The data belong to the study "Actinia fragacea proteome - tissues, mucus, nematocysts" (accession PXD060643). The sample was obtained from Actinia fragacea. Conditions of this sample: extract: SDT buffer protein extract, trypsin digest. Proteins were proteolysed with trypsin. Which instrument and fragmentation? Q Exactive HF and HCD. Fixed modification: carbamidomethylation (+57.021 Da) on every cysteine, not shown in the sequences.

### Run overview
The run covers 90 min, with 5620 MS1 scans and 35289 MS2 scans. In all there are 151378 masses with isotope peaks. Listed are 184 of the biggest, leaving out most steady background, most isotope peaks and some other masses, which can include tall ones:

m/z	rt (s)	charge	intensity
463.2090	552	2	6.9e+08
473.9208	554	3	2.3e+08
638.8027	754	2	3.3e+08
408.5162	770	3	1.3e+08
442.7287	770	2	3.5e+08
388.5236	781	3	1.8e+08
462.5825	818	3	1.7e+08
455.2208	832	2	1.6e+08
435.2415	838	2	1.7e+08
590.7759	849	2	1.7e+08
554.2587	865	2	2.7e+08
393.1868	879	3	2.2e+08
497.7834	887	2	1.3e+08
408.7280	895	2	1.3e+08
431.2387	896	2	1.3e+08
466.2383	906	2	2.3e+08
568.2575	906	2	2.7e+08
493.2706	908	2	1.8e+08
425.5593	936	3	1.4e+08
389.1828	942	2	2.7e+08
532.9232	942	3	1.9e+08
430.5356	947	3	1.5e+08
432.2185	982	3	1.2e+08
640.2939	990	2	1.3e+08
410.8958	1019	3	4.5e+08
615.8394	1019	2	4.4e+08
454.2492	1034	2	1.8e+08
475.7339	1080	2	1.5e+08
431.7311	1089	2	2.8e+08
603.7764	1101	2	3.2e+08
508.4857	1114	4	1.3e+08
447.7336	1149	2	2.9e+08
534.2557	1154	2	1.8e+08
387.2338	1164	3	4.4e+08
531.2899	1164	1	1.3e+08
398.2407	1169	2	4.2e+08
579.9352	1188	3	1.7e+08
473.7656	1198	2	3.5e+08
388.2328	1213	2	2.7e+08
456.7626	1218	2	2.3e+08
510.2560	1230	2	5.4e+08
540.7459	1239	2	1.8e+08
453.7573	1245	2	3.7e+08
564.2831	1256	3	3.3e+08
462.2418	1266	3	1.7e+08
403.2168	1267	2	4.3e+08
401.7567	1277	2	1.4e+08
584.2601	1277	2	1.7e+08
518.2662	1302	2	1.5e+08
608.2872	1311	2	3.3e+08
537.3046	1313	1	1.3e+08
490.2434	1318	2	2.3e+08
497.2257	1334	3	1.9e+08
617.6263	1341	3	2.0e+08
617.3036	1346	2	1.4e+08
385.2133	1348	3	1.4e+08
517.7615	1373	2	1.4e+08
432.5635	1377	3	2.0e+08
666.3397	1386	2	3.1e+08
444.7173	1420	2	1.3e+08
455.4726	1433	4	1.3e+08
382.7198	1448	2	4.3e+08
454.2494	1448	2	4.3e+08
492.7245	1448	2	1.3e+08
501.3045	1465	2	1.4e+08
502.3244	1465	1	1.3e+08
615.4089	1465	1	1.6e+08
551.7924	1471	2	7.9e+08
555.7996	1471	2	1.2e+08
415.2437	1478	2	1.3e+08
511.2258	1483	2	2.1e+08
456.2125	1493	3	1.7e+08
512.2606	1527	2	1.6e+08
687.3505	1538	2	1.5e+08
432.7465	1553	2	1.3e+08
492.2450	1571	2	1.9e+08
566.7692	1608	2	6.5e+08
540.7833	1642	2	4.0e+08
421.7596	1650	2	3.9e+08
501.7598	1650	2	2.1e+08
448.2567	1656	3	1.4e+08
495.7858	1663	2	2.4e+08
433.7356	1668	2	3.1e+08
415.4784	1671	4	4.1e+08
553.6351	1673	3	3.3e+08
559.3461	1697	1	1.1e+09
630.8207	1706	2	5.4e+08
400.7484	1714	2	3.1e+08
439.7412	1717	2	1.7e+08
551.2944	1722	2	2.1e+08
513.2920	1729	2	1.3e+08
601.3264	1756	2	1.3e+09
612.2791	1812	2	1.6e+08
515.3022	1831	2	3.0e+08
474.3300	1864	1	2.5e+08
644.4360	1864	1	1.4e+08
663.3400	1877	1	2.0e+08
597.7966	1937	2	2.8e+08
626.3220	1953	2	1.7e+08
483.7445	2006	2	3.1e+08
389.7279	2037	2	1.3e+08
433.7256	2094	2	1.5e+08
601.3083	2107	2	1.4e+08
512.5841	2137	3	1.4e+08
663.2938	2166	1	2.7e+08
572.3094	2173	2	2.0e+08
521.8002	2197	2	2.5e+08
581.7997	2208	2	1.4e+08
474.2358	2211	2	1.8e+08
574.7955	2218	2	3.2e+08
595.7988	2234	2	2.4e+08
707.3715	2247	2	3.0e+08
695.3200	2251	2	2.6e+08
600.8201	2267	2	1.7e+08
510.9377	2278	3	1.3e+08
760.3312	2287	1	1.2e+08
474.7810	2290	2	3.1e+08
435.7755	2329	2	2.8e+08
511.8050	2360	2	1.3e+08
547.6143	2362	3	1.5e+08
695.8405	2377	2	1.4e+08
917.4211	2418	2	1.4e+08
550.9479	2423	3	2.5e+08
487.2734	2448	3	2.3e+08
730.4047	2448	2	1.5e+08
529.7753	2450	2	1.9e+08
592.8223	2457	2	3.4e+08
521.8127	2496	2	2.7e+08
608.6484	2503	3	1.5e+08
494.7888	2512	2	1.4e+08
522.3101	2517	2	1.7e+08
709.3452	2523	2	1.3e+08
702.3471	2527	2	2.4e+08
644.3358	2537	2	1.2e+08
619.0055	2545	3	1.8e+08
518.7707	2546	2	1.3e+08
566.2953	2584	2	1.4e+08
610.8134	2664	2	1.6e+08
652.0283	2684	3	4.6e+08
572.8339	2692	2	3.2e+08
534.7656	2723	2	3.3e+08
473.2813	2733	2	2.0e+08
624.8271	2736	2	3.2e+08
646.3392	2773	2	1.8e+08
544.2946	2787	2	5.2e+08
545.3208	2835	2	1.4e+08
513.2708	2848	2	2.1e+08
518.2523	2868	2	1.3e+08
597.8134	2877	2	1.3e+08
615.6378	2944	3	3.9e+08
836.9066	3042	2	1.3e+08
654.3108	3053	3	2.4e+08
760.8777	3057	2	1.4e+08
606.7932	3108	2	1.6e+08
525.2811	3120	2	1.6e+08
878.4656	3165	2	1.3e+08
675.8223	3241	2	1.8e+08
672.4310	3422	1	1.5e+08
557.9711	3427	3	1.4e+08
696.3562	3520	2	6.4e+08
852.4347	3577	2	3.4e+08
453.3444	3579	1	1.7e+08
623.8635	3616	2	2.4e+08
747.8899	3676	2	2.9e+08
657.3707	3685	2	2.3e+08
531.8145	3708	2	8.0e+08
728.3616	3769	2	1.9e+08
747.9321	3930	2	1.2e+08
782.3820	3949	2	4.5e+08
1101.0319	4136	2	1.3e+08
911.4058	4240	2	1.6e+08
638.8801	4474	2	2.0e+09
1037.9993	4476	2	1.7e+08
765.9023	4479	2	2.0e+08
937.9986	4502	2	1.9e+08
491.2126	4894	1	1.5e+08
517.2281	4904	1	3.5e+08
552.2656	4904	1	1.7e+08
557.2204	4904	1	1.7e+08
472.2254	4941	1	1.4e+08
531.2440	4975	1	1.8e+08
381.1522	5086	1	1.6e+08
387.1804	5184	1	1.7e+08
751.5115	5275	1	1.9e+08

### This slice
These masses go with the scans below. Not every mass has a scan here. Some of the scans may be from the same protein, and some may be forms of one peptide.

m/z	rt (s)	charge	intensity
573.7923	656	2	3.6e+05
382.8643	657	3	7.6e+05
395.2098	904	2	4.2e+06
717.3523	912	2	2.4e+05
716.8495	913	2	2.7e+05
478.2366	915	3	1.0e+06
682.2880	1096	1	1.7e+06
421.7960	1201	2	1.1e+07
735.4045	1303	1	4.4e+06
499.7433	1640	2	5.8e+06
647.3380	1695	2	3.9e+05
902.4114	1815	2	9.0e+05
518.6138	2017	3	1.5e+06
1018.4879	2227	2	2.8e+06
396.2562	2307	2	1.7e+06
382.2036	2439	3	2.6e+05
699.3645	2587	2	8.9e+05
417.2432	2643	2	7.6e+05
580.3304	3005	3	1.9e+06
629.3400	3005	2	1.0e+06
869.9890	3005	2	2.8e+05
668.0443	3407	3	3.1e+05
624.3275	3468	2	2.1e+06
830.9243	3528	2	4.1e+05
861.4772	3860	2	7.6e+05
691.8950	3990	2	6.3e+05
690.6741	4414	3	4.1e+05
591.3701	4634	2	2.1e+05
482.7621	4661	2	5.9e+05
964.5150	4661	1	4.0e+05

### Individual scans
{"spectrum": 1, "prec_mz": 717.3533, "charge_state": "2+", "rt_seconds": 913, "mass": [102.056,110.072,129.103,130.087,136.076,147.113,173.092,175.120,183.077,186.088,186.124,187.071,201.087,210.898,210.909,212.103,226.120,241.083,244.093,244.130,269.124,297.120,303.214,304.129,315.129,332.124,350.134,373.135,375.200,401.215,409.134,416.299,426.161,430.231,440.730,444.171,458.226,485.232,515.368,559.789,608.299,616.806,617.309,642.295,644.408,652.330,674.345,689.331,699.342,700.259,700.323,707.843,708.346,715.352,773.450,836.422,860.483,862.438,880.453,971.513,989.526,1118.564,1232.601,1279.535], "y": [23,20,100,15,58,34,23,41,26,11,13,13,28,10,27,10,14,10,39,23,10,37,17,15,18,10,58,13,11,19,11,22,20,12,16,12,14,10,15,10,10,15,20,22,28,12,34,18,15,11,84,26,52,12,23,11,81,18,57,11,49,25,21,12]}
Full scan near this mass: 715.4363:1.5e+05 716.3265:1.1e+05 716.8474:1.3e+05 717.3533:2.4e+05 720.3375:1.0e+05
First choice: EANEESEEVLRK isolated at M+1
Estimated confidence: 99%
Protein: Uncharacterized protein LOC116307610 (LOC116307610, A0A6P8J2C6, Actinia tenebrosa)
Fragment annotation: y1 147.11; y2 303.21; y3 416.30; y4 515.37; y5 644.41; y6 773.45; y7 860.48; y8 989.53; y9 1118.56; y9^2 559.79; y10 1232.60; y10^2 616.81; y11^2 652.33; b2 201.09; b3 315.13; b4 444.17; y1-H2O 129.10; y1-NH3 130.09; y8-H2O 971.51; y10-NH3^2 608.30; b2-H2O 183.08; b3-H2O 297.12; b4-H2O 426.16; a1 102.06; a2 173.09; precursor-H2O^2 707.84; precursor-NH3^2 708.35; int AN 186.09; int NE 244.09; int NEE 373.14; y10^2 iso1 617.31

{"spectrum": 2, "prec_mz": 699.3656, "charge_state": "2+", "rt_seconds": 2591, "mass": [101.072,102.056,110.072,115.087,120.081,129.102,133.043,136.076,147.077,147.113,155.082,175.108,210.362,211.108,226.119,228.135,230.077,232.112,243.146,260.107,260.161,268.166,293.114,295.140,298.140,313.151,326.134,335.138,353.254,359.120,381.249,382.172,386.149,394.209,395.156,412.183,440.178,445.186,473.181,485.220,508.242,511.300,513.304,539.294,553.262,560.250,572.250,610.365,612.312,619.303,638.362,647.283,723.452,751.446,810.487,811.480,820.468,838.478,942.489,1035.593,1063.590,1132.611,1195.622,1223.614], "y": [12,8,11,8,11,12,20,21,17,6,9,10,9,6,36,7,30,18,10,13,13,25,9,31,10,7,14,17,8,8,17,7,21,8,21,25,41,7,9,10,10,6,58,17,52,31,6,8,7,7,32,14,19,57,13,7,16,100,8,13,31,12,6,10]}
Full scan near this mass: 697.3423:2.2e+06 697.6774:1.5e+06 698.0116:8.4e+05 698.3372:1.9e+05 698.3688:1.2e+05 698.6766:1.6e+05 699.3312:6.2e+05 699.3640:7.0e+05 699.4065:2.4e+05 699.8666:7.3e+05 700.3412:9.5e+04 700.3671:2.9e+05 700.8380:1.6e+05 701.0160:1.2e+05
First choice: DRAPVVLSPQCVG
Estimated confidence: 99%
Protein: Ras GTPase-activating protein-binding protein 1-like (LOC116297612, A0A6P8I1S4, Actinia tenebrosa)
Fragment annotation: y2 175.11; y3 335.14; y5 560.25; y6 647.28; b5 539.29; b6 638.36; b7 751.45; b8 838.48; b10 1063.59; b11 1223.61; b11^2 612.31; y4-H2O 445.19; b8-H2O 820.47; a5 511.30; a6 610.37; a7 723.45; a8 810.49; a10 1035.59; a11 1195.62; int APV 268.17; int SPQ-H2O 295.14; int SPQ 313.15; int PQC 386.15; int SPQC 473.18; int PQCV 485.22; imm. Q 101.07; imm. C(cam) 133.04

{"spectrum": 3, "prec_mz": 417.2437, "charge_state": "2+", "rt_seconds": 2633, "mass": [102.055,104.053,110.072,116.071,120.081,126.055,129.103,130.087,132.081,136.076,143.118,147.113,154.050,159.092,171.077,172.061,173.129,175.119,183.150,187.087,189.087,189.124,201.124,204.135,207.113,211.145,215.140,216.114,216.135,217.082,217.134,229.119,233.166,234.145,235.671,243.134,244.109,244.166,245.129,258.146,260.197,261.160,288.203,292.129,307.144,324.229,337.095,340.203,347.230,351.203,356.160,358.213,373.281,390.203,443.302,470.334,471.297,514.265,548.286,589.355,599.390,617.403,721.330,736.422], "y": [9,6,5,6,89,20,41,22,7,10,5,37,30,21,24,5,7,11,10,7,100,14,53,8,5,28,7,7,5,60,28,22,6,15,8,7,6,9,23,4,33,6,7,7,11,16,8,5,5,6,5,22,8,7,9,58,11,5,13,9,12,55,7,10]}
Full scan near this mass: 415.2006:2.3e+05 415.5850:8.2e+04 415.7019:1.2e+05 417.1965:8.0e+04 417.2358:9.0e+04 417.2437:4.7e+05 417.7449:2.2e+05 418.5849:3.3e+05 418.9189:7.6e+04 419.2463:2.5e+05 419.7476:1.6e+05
First choice: PFLEISK
Estimated confidence: 98%
Protein: Copine-3 (LOC116306839, A0A6P8J029, Actinia tenebrosa)
Fragment annotation: y1 147.11; y2 234.15; y3 347.23; y5 589.36; y6 736.42; b2 245.13; b3 358.21; y1-H2O 129.10; y1-NH3 130.09; y2-H2O 216.14; b3-H2O 340.20; a2 217.13; int FLE 390.20; imm. E 102.06; imm. F 120.08

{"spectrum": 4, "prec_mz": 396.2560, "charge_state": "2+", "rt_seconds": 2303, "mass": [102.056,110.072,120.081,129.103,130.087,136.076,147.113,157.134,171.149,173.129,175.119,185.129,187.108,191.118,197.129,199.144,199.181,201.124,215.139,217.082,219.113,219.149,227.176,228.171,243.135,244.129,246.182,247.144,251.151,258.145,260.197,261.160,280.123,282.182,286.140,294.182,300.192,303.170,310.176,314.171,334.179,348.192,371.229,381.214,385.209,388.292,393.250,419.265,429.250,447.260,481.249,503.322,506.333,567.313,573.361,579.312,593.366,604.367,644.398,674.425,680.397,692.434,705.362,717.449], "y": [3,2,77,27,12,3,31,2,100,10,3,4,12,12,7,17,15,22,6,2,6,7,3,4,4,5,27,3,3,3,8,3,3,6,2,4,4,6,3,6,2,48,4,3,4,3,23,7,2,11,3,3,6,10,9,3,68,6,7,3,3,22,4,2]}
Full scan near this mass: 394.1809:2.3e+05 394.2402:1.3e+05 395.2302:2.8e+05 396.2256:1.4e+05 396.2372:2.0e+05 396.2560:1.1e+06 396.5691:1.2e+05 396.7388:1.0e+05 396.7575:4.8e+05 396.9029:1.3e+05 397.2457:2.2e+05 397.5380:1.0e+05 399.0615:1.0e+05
First choice: VVSLFVK
Estimated confidence: 99%
Protein: Hypoxanthine phosphoribosyltransferase (LOC116301733, A0A6P8IJT1, Actinia tenebrosa)
Fragment annotation: y1 147.11; y2 246.18; y3 393.25; y4 506.33; y5 593.37; y6 692.43; b2 199.14; y1-H2O 129.10; y1-NH3 130.09; y2-H2O 228.17; y6-H2O 674.43; a2 171.15; int SL-CO 173.13; int VS 187.11; int SL 201.12; int FV-CO 219.15; int FV 247.14; int LF 261.16; int VSL-H2O 282.18; int VSL 300.19; int SLF 348.19; int VSLF 447.26; imm. F 120.08
Apparently also in the isolation window: IIEDLTDKLK [z=3] - b2 227.18; y2 260.20; y3 388.29; y4 503.32; y5 604.37; y6 717.45

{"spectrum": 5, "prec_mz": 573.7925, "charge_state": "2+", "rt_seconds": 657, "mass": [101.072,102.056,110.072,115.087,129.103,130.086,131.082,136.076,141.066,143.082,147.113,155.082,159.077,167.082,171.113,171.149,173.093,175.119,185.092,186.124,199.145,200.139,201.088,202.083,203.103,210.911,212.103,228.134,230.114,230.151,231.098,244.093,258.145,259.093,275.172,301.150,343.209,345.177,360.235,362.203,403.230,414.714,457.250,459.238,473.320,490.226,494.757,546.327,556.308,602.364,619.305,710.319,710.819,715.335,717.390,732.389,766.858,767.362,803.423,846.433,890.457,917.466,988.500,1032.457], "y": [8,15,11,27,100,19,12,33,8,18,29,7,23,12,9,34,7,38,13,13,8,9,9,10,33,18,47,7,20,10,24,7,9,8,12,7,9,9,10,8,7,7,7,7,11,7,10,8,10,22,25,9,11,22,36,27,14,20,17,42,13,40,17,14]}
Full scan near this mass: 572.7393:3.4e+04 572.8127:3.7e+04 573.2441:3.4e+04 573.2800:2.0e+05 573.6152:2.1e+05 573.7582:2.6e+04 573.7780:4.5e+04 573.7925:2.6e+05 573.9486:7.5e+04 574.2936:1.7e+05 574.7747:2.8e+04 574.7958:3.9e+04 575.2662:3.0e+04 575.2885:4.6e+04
First choice: AANSAITDQGAK
Estimated confidence: 99%
Protein: Bactericidal permeability-increasing protein-like (LOC116303524, A0A6P8IRD2, Actinia tenebrosa)
Fragment annotation: y1 147.11; y3 275.17; y4 403.23; y6 619.31; y7 732.39; y8 803.42; y9 890.46; b2 143.08; y1-H2O 129.10; y1-NH3 130.09; y2-H2O 200.14; y3-NH3 258.15; y6-H2O^2 301.15; a2 115.09; imm. Q 101.07

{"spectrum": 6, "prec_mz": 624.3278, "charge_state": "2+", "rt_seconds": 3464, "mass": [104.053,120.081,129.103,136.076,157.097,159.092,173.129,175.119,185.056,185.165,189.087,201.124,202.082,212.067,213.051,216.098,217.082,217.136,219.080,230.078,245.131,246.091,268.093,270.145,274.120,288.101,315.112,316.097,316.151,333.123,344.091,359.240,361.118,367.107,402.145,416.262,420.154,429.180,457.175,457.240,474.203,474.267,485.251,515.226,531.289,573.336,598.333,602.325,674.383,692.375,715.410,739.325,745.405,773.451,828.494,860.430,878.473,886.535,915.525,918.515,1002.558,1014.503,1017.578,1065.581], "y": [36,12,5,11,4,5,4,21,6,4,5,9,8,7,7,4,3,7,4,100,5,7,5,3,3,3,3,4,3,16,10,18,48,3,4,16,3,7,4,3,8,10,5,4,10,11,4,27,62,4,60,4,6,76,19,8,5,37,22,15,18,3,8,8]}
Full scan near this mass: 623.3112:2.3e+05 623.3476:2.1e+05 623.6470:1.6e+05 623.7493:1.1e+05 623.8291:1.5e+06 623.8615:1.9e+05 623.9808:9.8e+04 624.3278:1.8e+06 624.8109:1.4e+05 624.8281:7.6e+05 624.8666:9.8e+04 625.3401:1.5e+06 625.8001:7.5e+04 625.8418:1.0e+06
First choice: DNMLVTVDLAR isolated at M+1
Estimated confidence: 99%
Protein: ZP domain-containing protein-like (LOC116301743, A0A6P8IJU4, Actinia tenebrosa)
Fragment annotation: y1 175.12; y3 359.24; y4 474.27; y5 573.34; y6 674.38; y7 773.45; y8 886.54; y9 1017.58; b2 230.08; b3 361.12; b4 474.20; y4-NH3 457.24; b2-H2O 212.07; b2-NH3 213.05; b3-NH3 344.09; b4-NH3 457.18; a2 202.08; a3 333.12; int VT-CO 173.13; int VT 201.12; int ML-CO 217.14; int ML 245.13; int NM 246.09; int TVD 316.15; imm. M 104.05

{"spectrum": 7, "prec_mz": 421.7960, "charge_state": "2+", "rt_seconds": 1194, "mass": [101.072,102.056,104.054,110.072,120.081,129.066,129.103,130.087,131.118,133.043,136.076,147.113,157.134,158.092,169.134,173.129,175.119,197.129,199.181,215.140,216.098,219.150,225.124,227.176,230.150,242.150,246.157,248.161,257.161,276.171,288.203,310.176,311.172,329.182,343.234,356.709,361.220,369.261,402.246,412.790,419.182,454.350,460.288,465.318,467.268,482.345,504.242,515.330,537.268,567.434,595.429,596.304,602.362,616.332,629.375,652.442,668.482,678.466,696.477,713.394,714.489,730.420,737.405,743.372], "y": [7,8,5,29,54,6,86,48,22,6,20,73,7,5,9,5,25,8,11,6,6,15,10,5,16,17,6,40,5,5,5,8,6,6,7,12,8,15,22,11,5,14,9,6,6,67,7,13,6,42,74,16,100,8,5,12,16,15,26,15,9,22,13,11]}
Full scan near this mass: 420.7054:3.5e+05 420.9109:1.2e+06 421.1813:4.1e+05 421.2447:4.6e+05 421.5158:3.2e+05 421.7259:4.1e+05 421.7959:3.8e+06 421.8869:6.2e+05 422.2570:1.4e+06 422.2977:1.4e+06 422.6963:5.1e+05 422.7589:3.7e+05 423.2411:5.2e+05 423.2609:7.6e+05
First choice: unidentified

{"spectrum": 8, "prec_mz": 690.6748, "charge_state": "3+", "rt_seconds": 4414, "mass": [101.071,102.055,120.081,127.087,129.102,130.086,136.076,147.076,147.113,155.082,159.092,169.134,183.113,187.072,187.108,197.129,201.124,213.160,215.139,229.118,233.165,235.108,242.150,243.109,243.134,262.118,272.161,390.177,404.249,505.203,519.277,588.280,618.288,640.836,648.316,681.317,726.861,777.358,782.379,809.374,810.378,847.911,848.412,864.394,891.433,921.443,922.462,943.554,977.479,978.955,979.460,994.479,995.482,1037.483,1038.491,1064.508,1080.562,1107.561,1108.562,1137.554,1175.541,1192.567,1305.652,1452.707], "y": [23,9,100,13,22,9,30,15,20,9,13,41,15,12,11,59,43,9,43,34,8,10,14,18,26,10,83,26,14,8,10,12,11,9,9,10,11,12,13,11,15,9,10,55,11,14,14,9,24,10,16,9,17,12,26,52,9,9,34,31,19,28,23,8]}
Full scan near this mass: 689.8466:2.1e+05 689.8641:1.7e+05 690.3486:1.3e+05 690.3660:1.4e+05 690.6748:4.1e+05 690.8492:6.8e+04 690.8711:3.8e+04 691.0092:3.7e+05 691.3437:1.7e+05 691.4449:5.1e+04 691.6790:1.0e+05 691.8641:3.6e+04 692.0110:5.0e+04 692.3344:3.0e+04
First choice: LDFNQFIQSLSEEDKEK
Estimated confidence: 99%
Protein: Trichohyalin-like isoform X1 (LOC116302387, A0A6P8IMB6, Actinia tenebrosa)
Fragment annotation: y1 147.11; y3 404.25; y4 519.28; y5 648.32; y6 777.36; y7 864.39; y8 977.48; y9 1064.51; y10 1192.57; y11 1305.65; y12 1452.71; y12^2 726.86; y14^2 847.91; y15^2 921.44; y16^2 978.96; b2 229.12; b5 618.29; y1-H2O 129.10; y1-NH3 130.09; y10-NH3 1175.54; y10-NH3^2 588.28; y13-NH3^2 782.38; a2 201.12; int IQ 242.15; int NQ 243.11; int FN 262.12; int FNQ 390.18; int DFNQ 505.20; imm. Q 101.07; imm. E 102.06; imm. F 120.08; y14^2 iso1 848.41; y16^2 iso1 979.46

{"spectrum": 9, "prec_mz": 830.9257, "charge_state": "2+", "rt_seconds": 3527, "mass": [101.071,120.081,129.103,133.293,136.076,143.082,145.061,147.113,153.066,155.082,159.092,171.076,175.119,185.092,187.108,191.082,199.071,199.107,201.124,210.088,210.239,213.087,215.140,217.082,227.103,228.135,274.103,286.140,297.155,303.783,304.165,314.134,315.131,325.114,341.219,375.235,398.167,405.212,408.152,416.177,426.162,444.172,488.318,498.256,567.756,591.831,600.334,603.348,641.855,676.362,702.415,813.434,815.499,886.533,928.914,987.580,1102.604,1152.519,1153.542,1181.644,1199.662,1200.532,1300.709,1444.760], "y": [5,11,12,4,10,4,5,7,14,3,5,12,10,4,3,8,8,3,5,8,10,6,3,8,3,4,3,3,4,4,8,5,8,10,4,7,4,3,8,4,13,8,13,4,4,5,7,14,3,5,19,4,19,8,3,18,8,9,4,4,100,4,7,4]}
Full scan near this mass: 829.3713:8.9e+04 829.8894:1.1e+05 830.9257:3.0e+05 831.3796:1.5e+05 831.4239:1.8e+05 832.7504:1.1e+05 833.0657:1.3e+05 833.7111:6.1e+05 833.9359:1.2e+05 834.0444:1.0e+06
First choice: ESGSTPDTALVDLSLR
Estimated confidence: 99%
Protein: Trichohyalin-like isoform X1 (LOC116302387, A0A6P8IMB6, Actinia tenebrosa)
Fragment annotation: y1 175.12; y3 375.24; y4 488.32; y5 603.35; y6 702.42; y7 815.50; y8 886.53; y9 987.58; y10 1102.60; y11 1199.66; y11^2 600.33; y12 1300.71; y14 1444.76; b2 217.08; b3 274.10; y11-H2O 1181.64; y12-H2O^2 641.86; b2-H2O 199.07; b5-H2O 444.17; int SG 145.06; int PD-CO 185.09; int TP 199.11; int LS 201.12; int PD 213.09; int STP 286.14; int TPD 314.13; int PDTAL 498.26

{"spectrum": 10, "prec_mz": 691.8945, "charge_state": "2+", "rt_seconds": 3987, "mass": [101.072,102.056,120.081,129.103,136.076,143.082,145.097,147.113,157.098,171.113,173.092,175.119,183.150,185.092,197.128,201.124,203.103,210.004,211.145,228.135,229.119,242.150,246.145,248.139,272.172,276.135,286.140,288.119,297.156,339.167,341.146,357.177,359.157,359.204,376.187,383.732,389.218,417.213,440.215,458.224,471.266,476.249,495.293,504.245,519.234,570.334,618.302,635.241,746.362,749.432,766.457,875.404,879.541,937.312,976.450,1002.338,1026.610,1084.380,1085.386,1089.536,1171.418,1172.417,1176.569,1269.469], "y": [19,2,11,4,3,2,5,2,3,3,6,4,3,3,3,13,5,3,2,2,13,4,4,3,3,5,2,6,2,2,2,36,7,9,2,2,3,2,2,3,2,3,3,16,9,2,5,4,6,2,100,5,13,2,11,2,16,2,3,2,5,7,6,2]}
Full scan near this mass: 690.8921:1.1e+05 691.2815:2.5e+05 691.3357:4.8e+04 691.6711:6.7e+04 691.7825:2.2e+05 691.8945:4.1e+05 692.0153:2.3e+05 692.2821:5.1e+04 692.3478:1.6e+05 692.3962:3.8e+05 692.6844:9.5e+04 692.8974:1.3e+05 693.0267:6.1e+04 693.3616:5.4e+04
First choice: DLQFIPVVQAPR
Estimated confidence: 99%
Protein: Uncharacterized protein LOC116293260 (LOC116293260, A0A6P8HVB0, Actinia tenebrosa)
Fragment annotation: y1 175.12; y2 272.17; y4 471.27; y5 570.33; y7 766.46; y7^2 383.73; y8 879.54; y9 1026.61; b2 229.12; b3 357.18; b4 504.25; y7-NH3 749.43; b3-H2O 339.17; a2 201.12; a4 476.25; int IP-CO 183.15; int PV 197.13; int IP 211.15; int VQ 228.14; int LQ 242.15; int QF-CO 248.14; int QF 276.14; int QAP 297.16; int LQF 389.22; int PVVQA 495.29; imm. Q 101.07; imm. F 120.08

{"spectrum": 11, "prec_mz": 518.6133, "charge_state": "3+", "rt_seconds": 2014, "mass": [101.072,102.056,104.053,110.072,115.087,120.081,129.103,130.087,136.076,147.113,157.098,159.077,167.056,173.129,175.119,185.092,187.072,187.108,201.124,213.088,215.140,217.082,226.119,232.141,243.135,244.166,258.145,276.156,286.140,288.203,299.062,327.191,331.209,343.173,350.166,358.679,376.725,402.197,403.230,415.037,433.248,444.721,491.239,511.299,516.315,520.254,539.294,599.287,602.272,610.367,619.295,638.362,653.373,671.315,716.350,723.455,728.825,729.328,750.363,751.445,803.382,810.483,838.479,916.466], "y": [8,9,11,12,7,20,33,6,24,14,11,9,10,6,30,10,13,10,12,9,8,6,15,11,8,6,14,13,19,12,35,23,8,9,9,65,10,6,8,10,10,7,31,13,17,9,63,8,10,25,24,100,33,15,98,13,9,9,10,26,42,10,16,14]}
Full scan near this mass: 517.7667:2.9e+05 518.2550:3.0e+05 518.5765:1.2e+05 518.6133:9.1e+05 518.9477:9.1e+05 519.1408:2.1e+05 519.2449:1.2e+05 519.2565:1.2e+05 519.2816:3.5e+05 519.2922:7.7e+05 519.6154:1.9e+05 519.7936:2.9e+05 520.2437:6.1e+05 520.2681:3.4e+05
Compared with scan 2, the neutral mass is about 156.10 Da heavier. Recurring here: that scan's b5, b6, b7 and b8. Shifted by that mass: that scan's y2 to 331.21 (y3 here), y3 to 491.24 (y4 here), y5 to 716.35 (y6 here), y6 to 803.38 (y7 here).
First choice: DRAPVVLSPQCVGR
Estimated confidence: 99%
Protein: Ras GTPase-activating protein-binding protein 1-like (LOC116297612, A0A6P8I1S4, Actinia tenebrosa)
Fragment annotation: y1 175.12; y2 232.14; y3 331.21; y4 491.24; y5 619.30; y6 716.35; y6^2 358.68; y7 803.38; y7^2 402.20; y8 916.47; b3 343.17; b5 539.29; b6 638.36; b7 751.45; b8 838.48; y5-NH3 602.27; y6-NH3^2 350.17; a5 511.30; a6 610.37; a7 723.46; a8 810.48; int VG-CO 129.10; int VG 157.10; int LS-CO 173.13; int SP 185.09; int LS 201.12; int PQ 226.12; imm. Q 101.07
Apparently also in the isolation window: ADVVHILDR [z=2] - b2 187.07; b3 286.14; y3 403.23; y4 516.32; y5 653.37

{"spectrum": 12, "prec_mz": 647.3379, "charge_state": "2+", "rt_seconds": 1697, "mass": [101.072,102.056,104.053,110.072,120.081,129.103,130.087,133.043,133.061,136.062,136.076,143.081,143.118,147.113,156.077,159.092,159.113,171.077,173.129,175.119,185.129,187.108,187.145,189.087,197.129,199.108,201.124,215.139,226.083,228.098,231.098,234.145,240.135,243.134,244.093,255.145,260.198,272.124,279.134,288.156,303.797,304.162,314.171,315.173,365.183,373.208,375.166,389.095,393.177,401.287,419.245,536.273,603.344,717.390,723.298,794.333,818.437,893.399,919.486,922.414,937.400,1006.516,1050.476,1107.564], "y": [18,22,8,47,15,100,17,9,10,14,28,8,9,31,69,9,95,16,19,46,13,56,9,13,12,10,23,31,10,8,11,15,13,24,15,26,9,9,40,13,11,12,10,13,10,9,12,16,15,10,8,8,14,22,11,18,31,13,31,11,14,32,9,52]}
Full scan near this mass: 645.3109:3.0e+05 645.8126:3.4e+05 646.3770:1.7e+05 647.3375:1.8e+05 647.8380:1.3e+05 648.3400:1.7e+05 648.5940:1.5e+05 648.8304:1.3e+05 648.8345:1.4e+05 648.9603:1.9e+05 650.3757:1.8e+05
First choice: SVTSTTNSDLLR
Estimated confidence: 99%
Protein: Trichohyalin-like isoform X1 (LOC116302387, A0A6P8IMB6, Actinia tenebrosa)
Fragment annotation: y1 175.12; y3 401.29; y5 603.34; y6 717.39; y7 818.44; y8 919.49; y9 1006.52; y10 1107.56; b2 187.11; b3 288.16; a2 159.11

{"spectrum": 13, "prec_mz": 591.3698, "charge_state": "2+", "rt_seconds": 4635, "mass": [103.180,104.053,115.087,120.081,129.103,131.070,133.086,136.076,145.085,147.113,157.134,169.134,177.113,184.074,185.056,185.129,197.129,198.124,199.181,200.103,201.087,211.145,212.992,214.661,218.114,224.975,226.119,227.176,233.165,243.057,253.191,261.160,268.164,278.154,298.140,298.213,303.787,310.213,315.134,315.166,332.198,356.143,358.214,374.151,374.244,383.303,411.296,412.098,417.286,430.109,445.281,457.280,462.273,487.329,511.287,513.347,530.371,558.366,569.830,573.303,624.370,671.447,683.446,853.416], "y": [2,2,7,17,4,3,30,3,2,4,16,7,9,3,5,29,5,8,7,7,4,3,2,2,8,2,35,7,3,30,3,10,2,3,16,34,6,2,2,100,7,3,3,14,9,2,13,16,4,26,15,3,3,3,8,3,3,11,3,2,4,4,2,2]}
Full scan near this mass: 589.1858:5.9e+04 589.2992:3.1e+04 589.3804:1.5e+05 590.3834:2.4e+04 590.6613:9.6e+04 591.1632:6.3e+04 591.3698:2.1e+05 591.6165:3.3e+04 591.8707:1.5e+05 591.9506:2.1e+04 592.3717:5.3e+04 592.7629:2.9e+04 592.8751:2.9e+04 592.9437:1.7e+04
First choice: AIIIFIPVPQA
Estimated confidence: 99%
Protein: 40S ribosomal protein S7 (LOC116296372, A0A6P8HXZ5, Actinia tenebrosa)
Fragment annotation: y2 218.11; y3 315.17; y5 511.29; y6 624.37; b2 185.13; b3 298.21; b4 411.30; b5 558.37; b6 671.45; y2-H2O 200.10; y2-NH3 201.09; y3-NH3 298.14; a2 157.13; a4 383.30; a5 530.37; int PV-CO 169.13; int PV 197.13; int PQ-CO 198.12; int II-CO 199.18; int IP 211.15; int PQ 226.12; int II 227.18; int IF-CO 233.17; int IF 261.16; int IPV 310.21; int FIP 358.21; int IIF 374.24; int FIPV 457.28; int IIIF 487.33; imm. F 120.08

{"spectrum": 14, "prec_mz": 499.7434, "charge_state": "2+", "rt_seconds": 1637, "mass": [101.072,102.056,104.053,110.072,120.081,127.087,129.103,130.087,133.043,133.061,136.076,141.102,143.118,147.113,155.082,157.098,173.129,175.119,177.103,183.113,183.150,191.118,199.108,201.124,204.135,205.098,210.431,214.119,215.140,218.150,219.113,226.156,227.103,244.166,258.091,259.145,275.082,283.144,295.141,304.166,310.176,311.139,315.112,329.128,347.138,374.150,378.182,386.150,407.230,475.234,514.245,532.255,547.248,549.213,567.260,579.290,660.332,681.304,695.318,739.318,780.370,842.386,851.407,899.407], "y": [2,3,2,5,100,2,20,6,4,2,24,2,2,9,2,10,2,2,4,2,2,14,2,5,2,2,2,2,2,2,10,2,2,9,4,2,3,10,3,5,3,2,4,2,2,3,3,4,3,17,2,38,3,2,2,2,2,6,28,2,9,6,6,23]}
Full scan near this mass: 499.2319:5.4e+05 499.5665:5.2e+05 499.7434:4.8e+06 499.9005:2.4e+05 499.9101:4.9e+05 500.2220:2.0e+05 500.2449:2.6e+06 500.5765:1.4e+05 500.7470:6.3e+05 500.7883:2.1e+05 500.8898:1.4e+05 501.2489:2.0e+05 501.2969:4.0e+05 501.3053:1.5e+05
First choice: VGFYGPCAK
Estimated confidence: 99%
Protein: ZP domain-containing protein-like (LOC116301743, A0A6P8IJU4, Actinia tenebrosa)
Fragment annotation: y1 147.11; y2 218.15; y3 378.18; y4 475.23; y5 532.26; y6 695.32; y7 842.39; y8 899.41; b2 157.10; b3 304.17; y1-NH3 130.09; y2-NH3 201.12; a2 129.10; int GP-CO 127.09; int GP 155.08; int GF-CO 177.10; int GF 205.10; int PC 258.09; int FY-CO 283.14; int FY 311.14; int GPC 315.11; int PCA 329.13; int GPCA 386.15; imm. F 120.08; imm. C(cam) 133.04; imm. Y 136.08

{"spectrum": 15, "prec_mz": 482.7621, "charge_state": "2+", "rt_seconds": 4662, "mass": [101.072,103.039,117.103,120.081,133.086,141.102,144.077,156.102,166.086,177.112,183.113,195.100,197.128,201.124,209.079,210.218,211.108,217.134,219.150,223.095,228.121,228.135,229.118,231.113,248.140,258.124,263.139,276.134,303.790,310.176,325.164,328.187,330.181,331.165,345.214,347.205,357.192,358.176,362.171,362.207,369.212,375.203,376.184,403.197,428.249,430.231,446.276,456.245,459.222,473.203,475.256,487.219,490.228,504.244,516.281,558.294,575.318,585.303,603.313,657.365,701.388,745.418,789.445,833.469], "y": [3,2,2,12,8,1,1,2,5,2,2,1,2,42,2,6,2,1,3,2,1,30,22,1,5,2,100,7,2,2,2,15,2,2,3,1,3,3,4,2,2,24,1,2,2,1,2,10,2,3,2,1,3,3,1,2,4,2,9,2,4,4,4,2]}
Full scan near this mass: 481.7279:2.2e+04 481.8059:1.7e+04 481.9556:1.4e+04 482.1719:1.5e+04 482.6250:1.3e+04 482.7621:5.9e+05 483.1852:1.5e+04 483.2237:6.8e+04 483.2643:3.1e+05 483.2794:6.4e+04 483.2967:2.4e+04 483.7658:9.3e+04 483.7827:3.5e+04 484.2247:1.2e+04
First choice: DIVQFVPF
Estimated confidence: 99%
Protein: Copine-3 (LOC116306839, A0A6P8J029, Actinia tenebrosa)
Fragment annotation: y1 166.09; y2 263.14; y3 362.21; b2 229.12; b3 328.19; b4 456.25; b5 603.31; b2-H2O 211.11; b3-H2O 310.18; b5-H2O 585.30; a2 201.12; a4 428.25; a5 575.32; int VP 197.13; int VQ 228.14; int QF-CO 248.14; int QF 276.13; int VQF 375.20; imm. Q 101.07; imm. F 120.08

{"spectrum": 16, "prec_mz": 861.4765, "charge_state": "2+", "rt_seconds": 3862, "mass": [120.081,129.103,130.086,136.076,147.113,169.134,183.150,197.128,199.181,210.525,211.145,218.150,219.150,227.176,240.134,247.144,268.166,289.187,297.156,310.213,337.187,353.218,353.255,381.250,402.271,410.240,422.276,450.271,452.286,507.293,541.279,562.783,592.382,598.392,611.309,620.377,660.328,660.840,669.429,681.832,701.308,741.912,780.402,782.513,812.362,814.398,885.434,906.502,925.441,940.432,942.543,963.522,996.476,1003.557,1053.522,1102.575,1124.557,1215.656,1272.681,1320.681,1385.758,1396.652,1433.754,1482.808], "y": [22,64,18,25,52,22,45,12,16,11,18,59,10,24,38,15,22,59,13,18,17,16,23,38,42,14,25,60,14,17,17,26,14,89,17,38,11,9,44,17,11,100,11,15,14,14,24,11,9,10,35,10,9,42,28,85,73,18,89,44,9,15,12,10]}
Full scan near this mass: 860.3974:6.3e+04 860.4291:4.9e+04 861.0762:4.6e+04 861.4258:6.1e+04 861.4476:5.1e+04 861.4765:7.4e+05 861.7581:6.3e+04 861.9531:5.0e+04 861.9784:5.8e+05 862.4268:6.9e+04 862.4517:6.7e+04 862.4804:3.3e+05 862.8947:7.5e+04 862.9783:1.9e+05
First choice: [Gln->pyro-Glu]-QKPIGLCCIAPVLAAK
Estimated confidence: 99%
Protein: ES1 protein homolog, mitochondrial-like (LOC116292009, A0A6P8HR42, Actinia tenebrosa)
Fragment annotation: y1 147.11; y2 218.15; y3 289.19; y4 402.27; y6 598.39; y7 669.43; y8 782.51; y9 942.54; y10 1102.58; y11 1215.66; y12 1272.68; y13 1385.76; y14 1482.81; y14^2 741.91; b2 240.13; b3 337.19; b4 450.27; b5 507.29; b6 620.38; b7 780.40; b8 940.43; b9 1053.52; b10 1124.56; b10^2 562.78; b11^2 611.31; b12 1320.68; b12^2 660.84; b13 1433.75; y1-H2O 129.10; y1-NH3 130.09; a4 422.28; a6 592.38; int PV-CO 169.13; int PI-CO 183.15; int PV 197.13; int PI 211.15; int PIG 268.17; int PVL 310.21; int PIGL 381.25; int PVLAA 452.29; int PIGLC 541.28; int PIGLCC 701.31

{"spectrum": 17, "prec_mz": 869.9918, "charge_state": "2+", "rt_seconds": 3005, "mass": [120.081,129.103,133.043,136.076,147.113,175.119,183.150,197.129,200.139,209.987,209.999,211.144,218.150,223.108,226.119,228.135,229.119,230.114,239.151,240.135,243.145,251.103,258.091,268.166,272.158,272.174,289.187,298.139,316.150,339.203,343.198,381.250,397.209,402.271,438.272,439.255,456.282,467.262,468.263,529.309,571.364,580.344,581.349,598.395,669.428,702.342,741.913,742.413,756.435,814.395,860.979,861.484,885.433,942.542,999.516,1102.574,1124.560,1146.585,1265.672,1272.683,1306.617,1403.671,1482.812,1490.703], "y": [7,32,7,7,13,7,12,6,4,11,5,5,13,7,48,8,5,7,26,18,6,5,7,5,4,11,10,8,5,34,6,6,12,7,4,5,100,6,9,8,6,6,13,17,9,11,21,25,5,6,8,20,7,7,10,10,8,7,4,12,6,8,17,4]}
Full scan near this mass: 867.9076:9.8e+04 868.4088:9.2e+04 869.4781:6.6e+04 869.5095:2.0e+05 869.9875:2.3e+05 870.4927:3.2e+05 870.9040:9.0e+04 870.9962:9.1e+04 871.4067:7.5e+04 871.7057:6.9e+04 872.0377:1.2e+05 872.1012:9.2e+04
Compared with scan 16, the neutral mass is about 17.03 Da heavier. Recurring here: that scan's y4, y6, y7, y9, y10, y12, y14 and y14^2.
First choice: QKPIGLCCIAPVLAAK
Estimated confidence: 99%
Protein: ES1 protein homolog, mitochondrial-like (LOC116292009, A0A6P8HR42, Actinia tenebrosa)
Fragment annotation: y1 147.11; y2 218.15; y3 289.19; y4 402.27; y6 598.40; y7 669.43; y9 942.54; y10 1102.57; y12 1272.68; y14 1482.81; y14^2 741.91; y1-H2O 129.10; y2-H2O 200.14; y3-NH3 272.16; b2-H2O 239.15; b2-NH3 240.14; b10-NH3 1124.56; precursor-H2O^2 860.98; precursor-NH3^2 861.48; int PIG 268.17; int PIGL 381.25; imm. C(cam) 133.04; y14^2 iso1 742.41

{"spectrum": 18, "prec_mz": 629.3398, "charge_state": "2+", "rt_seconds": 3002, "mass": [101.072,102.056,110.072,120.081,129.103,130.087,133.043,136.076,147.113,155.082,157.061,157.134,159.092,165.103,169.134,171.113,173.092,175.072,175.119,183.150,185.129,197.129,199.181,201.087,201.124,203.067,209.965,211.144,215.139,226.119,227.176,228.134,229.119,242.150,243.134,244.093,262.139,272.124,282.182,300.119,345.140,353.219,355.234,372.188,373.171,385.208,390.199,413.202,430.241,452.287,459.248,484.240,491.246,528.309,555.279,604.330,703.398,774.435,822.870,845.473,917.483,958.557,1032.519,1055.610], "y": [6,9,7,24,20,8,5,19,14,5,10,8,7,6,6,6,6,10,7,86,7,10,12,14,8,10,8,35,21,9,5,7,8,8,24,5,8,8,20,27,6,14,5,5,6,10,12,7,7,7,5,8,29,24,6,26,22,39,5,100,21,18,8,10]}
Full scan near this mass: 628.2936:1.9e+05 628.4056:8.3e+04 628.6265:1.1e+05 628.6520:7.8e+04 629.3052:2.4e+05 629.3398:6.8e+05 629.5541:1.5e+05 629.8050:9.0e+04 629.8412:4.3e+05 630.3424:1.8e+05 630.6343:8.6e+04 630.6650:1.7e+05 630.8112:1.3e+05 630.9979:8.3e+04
First choice: SDPIAAVLTQDK
Estimated confidence: 99%
Protein: Copine-3 (LOC116306839, A0A6P8J029, Actinia tenebrosa)
Fragment annotation: y1 147.11; y2 262.14; y3 390.20; y4 491.25; y5 604.33; y6 703.40; y7 774.44; y8 845.47; y9 958.56; y10 1055.61; y10^2 528.31; b2 203.07; b3 300.12; b4 413.20; b5 484.24; b6 555.28; y1-H2O 129.10; y1-NH3 130.09; y3-H2O 372.19; y3-NH3 373.17; a2 175.07; a3 272.12; a4 385.21; int IA-CO 157.13; int AV 171.11; int PI-CO 183.15; int IA 185.13; int LT-H2O 197.13; int PI 211.14; int LT 215.14; int AAV 242.15; int QD 244.09; int PIA 282.18; int TQD 345.14; int PIAA 353.22; int IAAV 355.23; int PIAAV 452.29; imm. Q 101.07

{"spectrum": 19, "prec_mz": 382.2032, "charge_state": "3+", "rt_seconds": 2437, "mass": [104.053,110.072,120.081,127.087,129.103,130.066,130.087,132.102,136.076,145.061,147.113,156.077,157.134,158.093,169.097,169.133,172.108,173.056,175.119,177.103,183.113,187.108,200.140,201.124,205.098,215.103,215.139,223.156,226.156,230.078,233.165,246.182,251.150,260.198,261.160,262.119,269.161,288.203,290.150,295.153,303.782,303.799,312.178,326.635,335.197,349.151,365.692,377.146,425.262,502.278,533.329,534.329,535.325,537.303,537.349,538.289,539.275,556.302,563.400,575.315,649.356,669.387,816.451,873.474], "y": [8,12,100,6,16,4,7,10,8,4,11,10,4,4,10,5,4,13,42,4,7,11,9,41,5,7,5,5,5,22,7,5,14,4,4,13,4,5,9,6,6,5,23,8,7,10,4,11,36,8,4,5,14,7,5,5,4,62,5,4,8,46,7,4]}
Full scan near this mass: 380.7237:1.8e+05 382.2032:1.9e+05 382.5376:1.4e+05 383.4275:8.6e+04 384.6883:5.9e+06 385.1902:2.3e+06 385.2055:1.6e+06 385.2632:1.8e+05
First choice: VDGGFLMIHR
Estimated confidence: 99%
Protein: Copine-3 (LOC116306839, A0A6P8J029, Actinia tenebrosa)
Fragment annotation: y1 175.12; y2 312.18; y3 425.26; y4 556.30; y5 669.39; y5^2 335.20; y6 816.45; y7 873.47; b2 215.10; y1-NH3 158.09; y2-NH3 295.15; y4-H2O 538.29; y4-NH3 539.28; a2 187.11; int DG-CO 145.06; int DG 173.06; int GF-CO 177.10; int GF 205.10; int IH-CO 223.16; int DGG 230.08; int FL-CO 233.17; int IH 251.15; int FL 261.16; int GGF 262.12; int DGGF 377.15; imm. M 104.05; imm. H 110.07; imm. F 120.08

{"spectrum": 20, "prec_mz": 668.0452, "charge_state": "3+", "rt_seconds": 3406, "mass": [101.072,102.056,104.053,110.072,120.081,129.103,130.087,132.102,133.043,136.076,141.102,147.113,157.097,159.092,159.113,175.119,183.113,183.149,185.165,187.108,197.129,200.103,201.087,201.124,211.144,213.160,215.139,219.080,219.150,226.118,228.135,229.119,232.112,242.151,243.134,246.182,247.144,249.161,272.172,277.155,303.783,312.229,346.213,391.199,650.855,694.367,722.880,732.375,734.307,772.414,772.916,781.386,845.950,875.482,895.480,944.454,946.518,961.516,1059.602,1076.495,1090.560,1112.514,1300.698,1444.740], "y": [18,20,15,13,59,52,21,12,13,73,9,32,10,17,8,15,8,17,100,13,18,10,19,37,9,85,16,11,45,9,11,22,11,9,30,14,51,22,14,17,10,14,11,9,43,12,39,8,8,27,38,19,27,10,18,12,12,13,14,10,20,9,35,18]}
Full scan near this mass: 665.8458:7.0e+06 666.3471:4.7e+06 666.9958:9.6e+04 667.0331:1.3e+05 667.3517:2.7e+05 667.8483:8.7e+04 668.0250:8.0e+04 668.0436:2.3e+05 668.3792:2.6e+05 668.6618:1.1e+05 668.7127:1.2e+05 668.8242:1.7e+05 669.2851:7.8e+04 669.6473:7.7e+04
First choice: IVVFVGSPIESEEKEIVK
Estimated confidence: 99%
Protein: 26S proteasome non-ATPase regulatory subunit 4 (LOC116298670, A0A6P8I3C8, Actinia tenebrosa)
Fragment annotation: y1 147.11; y2 246.18; y8 961.52; y9 1090.56; y11 1300.70; y11^2 650.86; y12^2 694.37; y13 1444.74; y13^2 722.88; y14^2 772.41; y15^2 845.95; y16^2 895.48; b2 213.16; b3 312.23; y1-H2O 129.10; y1-NH3 130.09; a2 185.17; int VG 157.10; int PI-CO 183.15; int PI 211.14; int IE-CO 215.14; int VF-CO 219.15; int IE 243.13; int VF 247.14; int VVF 346.21; int FVGS 391.20; imm. E 102.06; imm. F 120.08; y14^2 iso1 772.92

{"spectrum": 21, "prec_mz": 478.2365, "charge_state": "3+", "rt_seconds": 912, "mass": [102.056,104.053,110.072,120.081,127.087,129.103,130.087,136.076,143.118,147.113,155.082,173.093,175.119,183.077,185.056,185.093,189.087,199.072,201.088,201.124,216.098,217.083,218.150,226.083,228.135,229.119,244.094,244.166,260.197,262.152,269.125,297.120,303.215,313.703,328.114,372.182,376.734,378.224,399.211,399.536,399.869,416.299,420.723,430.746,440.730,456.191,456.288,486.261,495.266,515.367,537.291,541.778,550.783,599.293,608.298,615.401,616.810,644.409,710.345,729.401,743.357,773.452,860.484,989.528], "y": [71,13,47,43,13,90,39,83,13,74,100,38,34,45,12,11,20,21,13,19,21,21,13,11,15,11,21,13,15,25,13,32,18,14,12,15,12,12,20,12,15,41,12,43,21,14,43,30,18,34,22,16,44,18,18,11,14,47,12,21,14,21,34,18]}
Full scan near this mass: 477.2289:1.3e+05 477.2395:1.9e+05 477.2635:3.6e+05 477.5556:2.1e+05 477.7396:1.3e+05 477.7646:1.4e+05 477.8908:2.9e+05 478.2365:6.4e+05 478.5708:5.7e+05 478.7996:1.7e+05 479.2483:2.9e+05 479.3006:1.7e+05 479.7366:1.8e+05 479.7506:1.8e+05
First choice: EANEESEEVLRK
Estimated confidence: 99%
Protein: Uncharacterized protein LOC116307610 (LOC116307610, A0A6P8J2C6, Actinia tenebrosa)
Fragment annotation: y1 147.11; y2 303.22; y3 416.30; y4 515.37; y5 644.41; y6 773.45; y7 860.48; y7^2 430.75; y8 989.53; y8^2 495.27; y10^2 616.81; b2 201.09; y1-H2O 129.10; y1-NH3 130.09; y5-H2O^2 313.70; y6-H2O^2 378.22; y8-H2O^2 486.26; y9-H2O^2 550.78; y10-NH3^2 608.30; b2-H2O 183.08; b3-H2O 297.12; a1 102.06; a2 173.09; int ES-CO 189.09; int ES-H2O 199.07; int EV-CO 201.12; int NE-CO 216.10; int ES 217.08; int NE-H2O 226.08; int EV 229.12; int NE 244.09

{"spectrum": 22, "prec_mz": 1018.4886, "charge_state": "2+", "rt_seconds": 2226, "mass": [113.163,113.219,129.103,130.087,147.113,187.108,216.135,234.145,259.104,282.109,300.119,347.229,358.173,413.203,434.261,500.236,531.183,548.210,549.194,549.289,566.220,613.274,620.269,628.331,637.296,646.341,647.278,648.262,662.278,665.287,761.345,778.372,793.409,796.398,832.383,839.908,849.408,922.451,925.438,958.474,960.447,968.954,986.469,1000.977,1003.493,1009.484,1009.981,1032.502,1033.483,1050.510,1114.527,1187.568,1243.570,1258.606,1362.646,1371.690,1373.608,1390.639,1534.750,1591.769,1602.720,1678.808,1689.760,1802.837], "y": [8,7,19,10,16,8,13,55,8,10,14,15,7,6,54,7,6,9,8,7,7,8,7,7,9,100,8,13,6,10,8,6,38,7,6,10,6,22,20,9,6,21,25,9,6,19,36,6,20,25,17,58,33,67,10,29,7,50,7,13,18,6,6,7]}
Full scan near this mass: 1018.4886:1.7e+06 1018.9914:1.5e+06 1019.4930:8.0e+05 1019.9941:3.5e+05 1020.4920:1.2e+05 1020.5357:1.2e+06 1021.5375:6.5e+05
First choice: no reliable match

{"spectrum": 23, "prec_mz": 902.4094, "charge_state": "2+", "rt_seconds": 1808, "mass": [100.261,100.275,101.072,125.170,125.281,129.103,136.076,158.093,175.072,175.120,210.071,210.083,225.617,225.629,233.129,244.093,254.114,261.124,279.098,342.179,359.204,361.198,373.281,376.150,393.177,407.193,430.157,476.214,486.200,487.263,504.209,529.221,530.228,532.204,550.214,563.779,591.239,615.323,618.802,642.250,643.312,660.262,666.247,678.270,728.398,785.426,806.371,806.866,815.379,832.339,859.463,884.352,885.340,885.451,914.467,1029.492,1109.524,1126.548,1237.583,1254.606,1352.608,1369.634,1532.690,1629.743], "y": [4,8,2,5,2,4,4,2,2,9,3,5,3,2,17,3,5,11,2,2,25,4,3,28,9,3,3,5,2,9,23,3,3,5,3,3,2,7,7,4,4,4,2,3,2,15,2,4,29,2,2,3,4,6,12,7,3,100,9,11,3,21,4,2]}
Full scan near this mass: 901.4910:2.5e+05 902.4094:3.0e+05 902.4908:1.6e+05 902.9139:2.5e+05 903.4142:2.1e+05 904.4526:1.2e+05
First choice: SSPYDQPDEGLQQPSR
Estimated confidence: 99%
Protein: Trichohyalin-like isoform X1 (LOC116302387, A0A6P8IMB6, Actinia tenebrosa)
Fragment annotation: y1 175.12; y3 359.20; y4 487.26; y5 615.32; y6 728.40; y7 785.43; y8 914.47; y9 1029.49; y10 1126.55; y10^2 563.78; y11 1254.61; y12 1369.63; y13 1532.69; y14 1629.74; y14^2 815.38; b2 175.07; b5 550.21; b6 678.27; y1-NH3 158.09; y3-NH3 342.18; y10-NH3 1109.52; y11-NH3 1237.58; y11-H2O^2 618.80; y12-NH3 1352.61; y14-H2O^2 806.37; y14-NH3^2 806.87; b3-H2O 254.11; b5-H2O 532.20; b6-H2O 660.26; int PY-CO 233.13; int DQ 244.09; int PY 261.12; int YD 279.10; int PYD 376.15; int PYDQ 504.21; imm. Q 101.07; imm. Y 136.08

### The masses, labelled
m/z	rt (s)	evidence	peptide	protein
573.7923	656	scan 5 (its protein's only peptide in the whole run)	AANSAITDQGAK	Bactericidal permeability-increasing protein-like (A0A6P8IRD2) (rests on one peptide)
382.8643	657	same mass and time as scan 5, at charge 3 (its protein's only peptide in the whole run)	AANSAITDQGAK	Bactericidal permeability-increasing protein-like (A0A6P8IRD2) (rests on one peptide)
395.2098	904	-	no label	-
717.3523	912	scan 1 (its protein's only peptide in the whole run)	EANEESEEVLRK isolated at M+1	Uncharacterized protein LOC116307610 (A0A6P8J2C6) (rests on one peptide)
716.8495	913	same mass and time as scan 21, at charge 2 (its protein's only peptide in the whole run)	EANEESEEVLRK	Uncharacterized protein LOC116307610 (A0A6P8J2C6) (rests on one peptide)
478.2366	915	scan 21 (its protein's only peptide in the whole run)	EANEESEEVLRK	Uncharacterized protein LOC116307610 (A0A6P8J2C6) (rests on one peptide)
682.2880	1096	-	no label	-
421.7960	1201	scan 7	no label	-
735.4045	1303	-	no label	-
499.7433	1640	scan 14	VGFYGPCAK	ZP domain-containing protein-like (A0A6P8IJU4)
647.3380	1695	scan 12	SVTSTTNSDLLR	Trichohyalin-like isoform X1 (A0A6P8IMB6)
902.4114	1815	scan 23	SSPYDQPDEGLQQPSR	Trichohyalin-like isoform X1 (A0A6P8IMB6)
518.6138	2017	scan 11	DRAPVVLSPQCVGR	Ras GTPase-activating protein-binding protein 1-like (A0A6P8I1S4)
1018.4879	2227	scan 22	no label	-
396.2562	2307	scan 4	VVSLFVK	Hypoxanthine phosphoribosyltransferase (A0A6P8IJT1)
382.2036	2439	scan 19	VDGGFLMIHR	Copine-3 (A0A6P8J029)
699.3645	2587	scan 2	DRAPVVLSPQCVG	Ras GTPase-activating protein-binding protein 1-like (A0A6P8I1S4)
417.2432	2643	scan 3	PFLEISK	Copine-3 (A0A6P8J029)
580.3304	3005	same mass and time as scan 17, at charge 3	QKPIGLCCIAPVLAAK	ES1 protein homolog, mitochondrial-like (A0A6P8HR42)
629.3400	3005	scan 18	SDPIAAVLTQDK	Copine-3 (A0A6P8J029)
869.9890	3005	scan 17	QKPIGLCCIAPVLAAK	ES1 protein homolog, mitochondrial-like (A0A6P8HR42)
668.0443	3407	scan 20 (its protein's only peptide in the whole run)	IVVFVGSPIESEEKEIVK	26S proteasome non-ATPase regulatory subunit 4 (A0A6P8I3C8) (rests on one peptide)
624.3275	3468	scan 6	DNMLVTVDLAR isolated at M+1	ZP domain-containing protein-like (A0A6P8IJU4)
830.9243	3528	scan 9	ESGSTPDTALVDLSLR	Trichohyalin-like isoform X1 (A0A6P8IMB6)
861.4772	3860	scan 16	[Gln->pyro-Glu]-QKPIGLCCIAPVLAAK	ES1 protein homolog, mitochondrial-like (A0A6P8HR42)
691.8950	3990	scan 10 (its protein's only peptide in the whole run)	DLQFIPVVQAPR	Uncharacterized protein LOC116293260 (A0A6P8HVB0) (rests on one peptide)
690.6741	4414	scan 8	LDFNQFIQSLSEEDKEK	Trichohyalin-like isoform X1 (A0A6P8IMB6)
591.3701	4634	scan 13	AIIIFIPVPQA	40S ribosomal protein S7 (A0A6P8HXZ5)
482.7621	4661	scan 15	DIVQFVPF	Copine-3 (A0A6P8J029)
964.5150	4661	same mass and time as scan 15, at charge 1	DIVQFVPF	Copine-3 (A0A6P8J029)

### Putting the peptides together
- Scans 2 and 11: 2 peptides of Ras GTPase-activating protein-binding protein 1-like (LOC116297612, A0A6P8I1S4, Actinia tenebrosa). These scans cover residues 9-22 of its 502 residues.
- Scans 3, 15, 18 and 19: 4 peptides of Copine-3 (LOC116306839, A0A6P8J029, Actinia tenebrosa). These scans cover residues 26-37, 158-164, 167-176 and 480-487 of its 535 residues.
- Scans 6 and 14: 2 peptides of ZP domain-containing protein-like (LOC116301743, A0A6P8IJU4, Actinia tenebrosa). These scans cover residues 104-112 and 380-390 of its 722 residues.
- Scans 8, 9, 12 and 23: 4 peptides of Trichohyalin-like isoform X1 (LOC116302387, A0A6P8IMB6, Actinia tenebrosa). These scans cover residues 329-344, 756-767, 2263-2278 and 2398-2414 of its 2645 residues.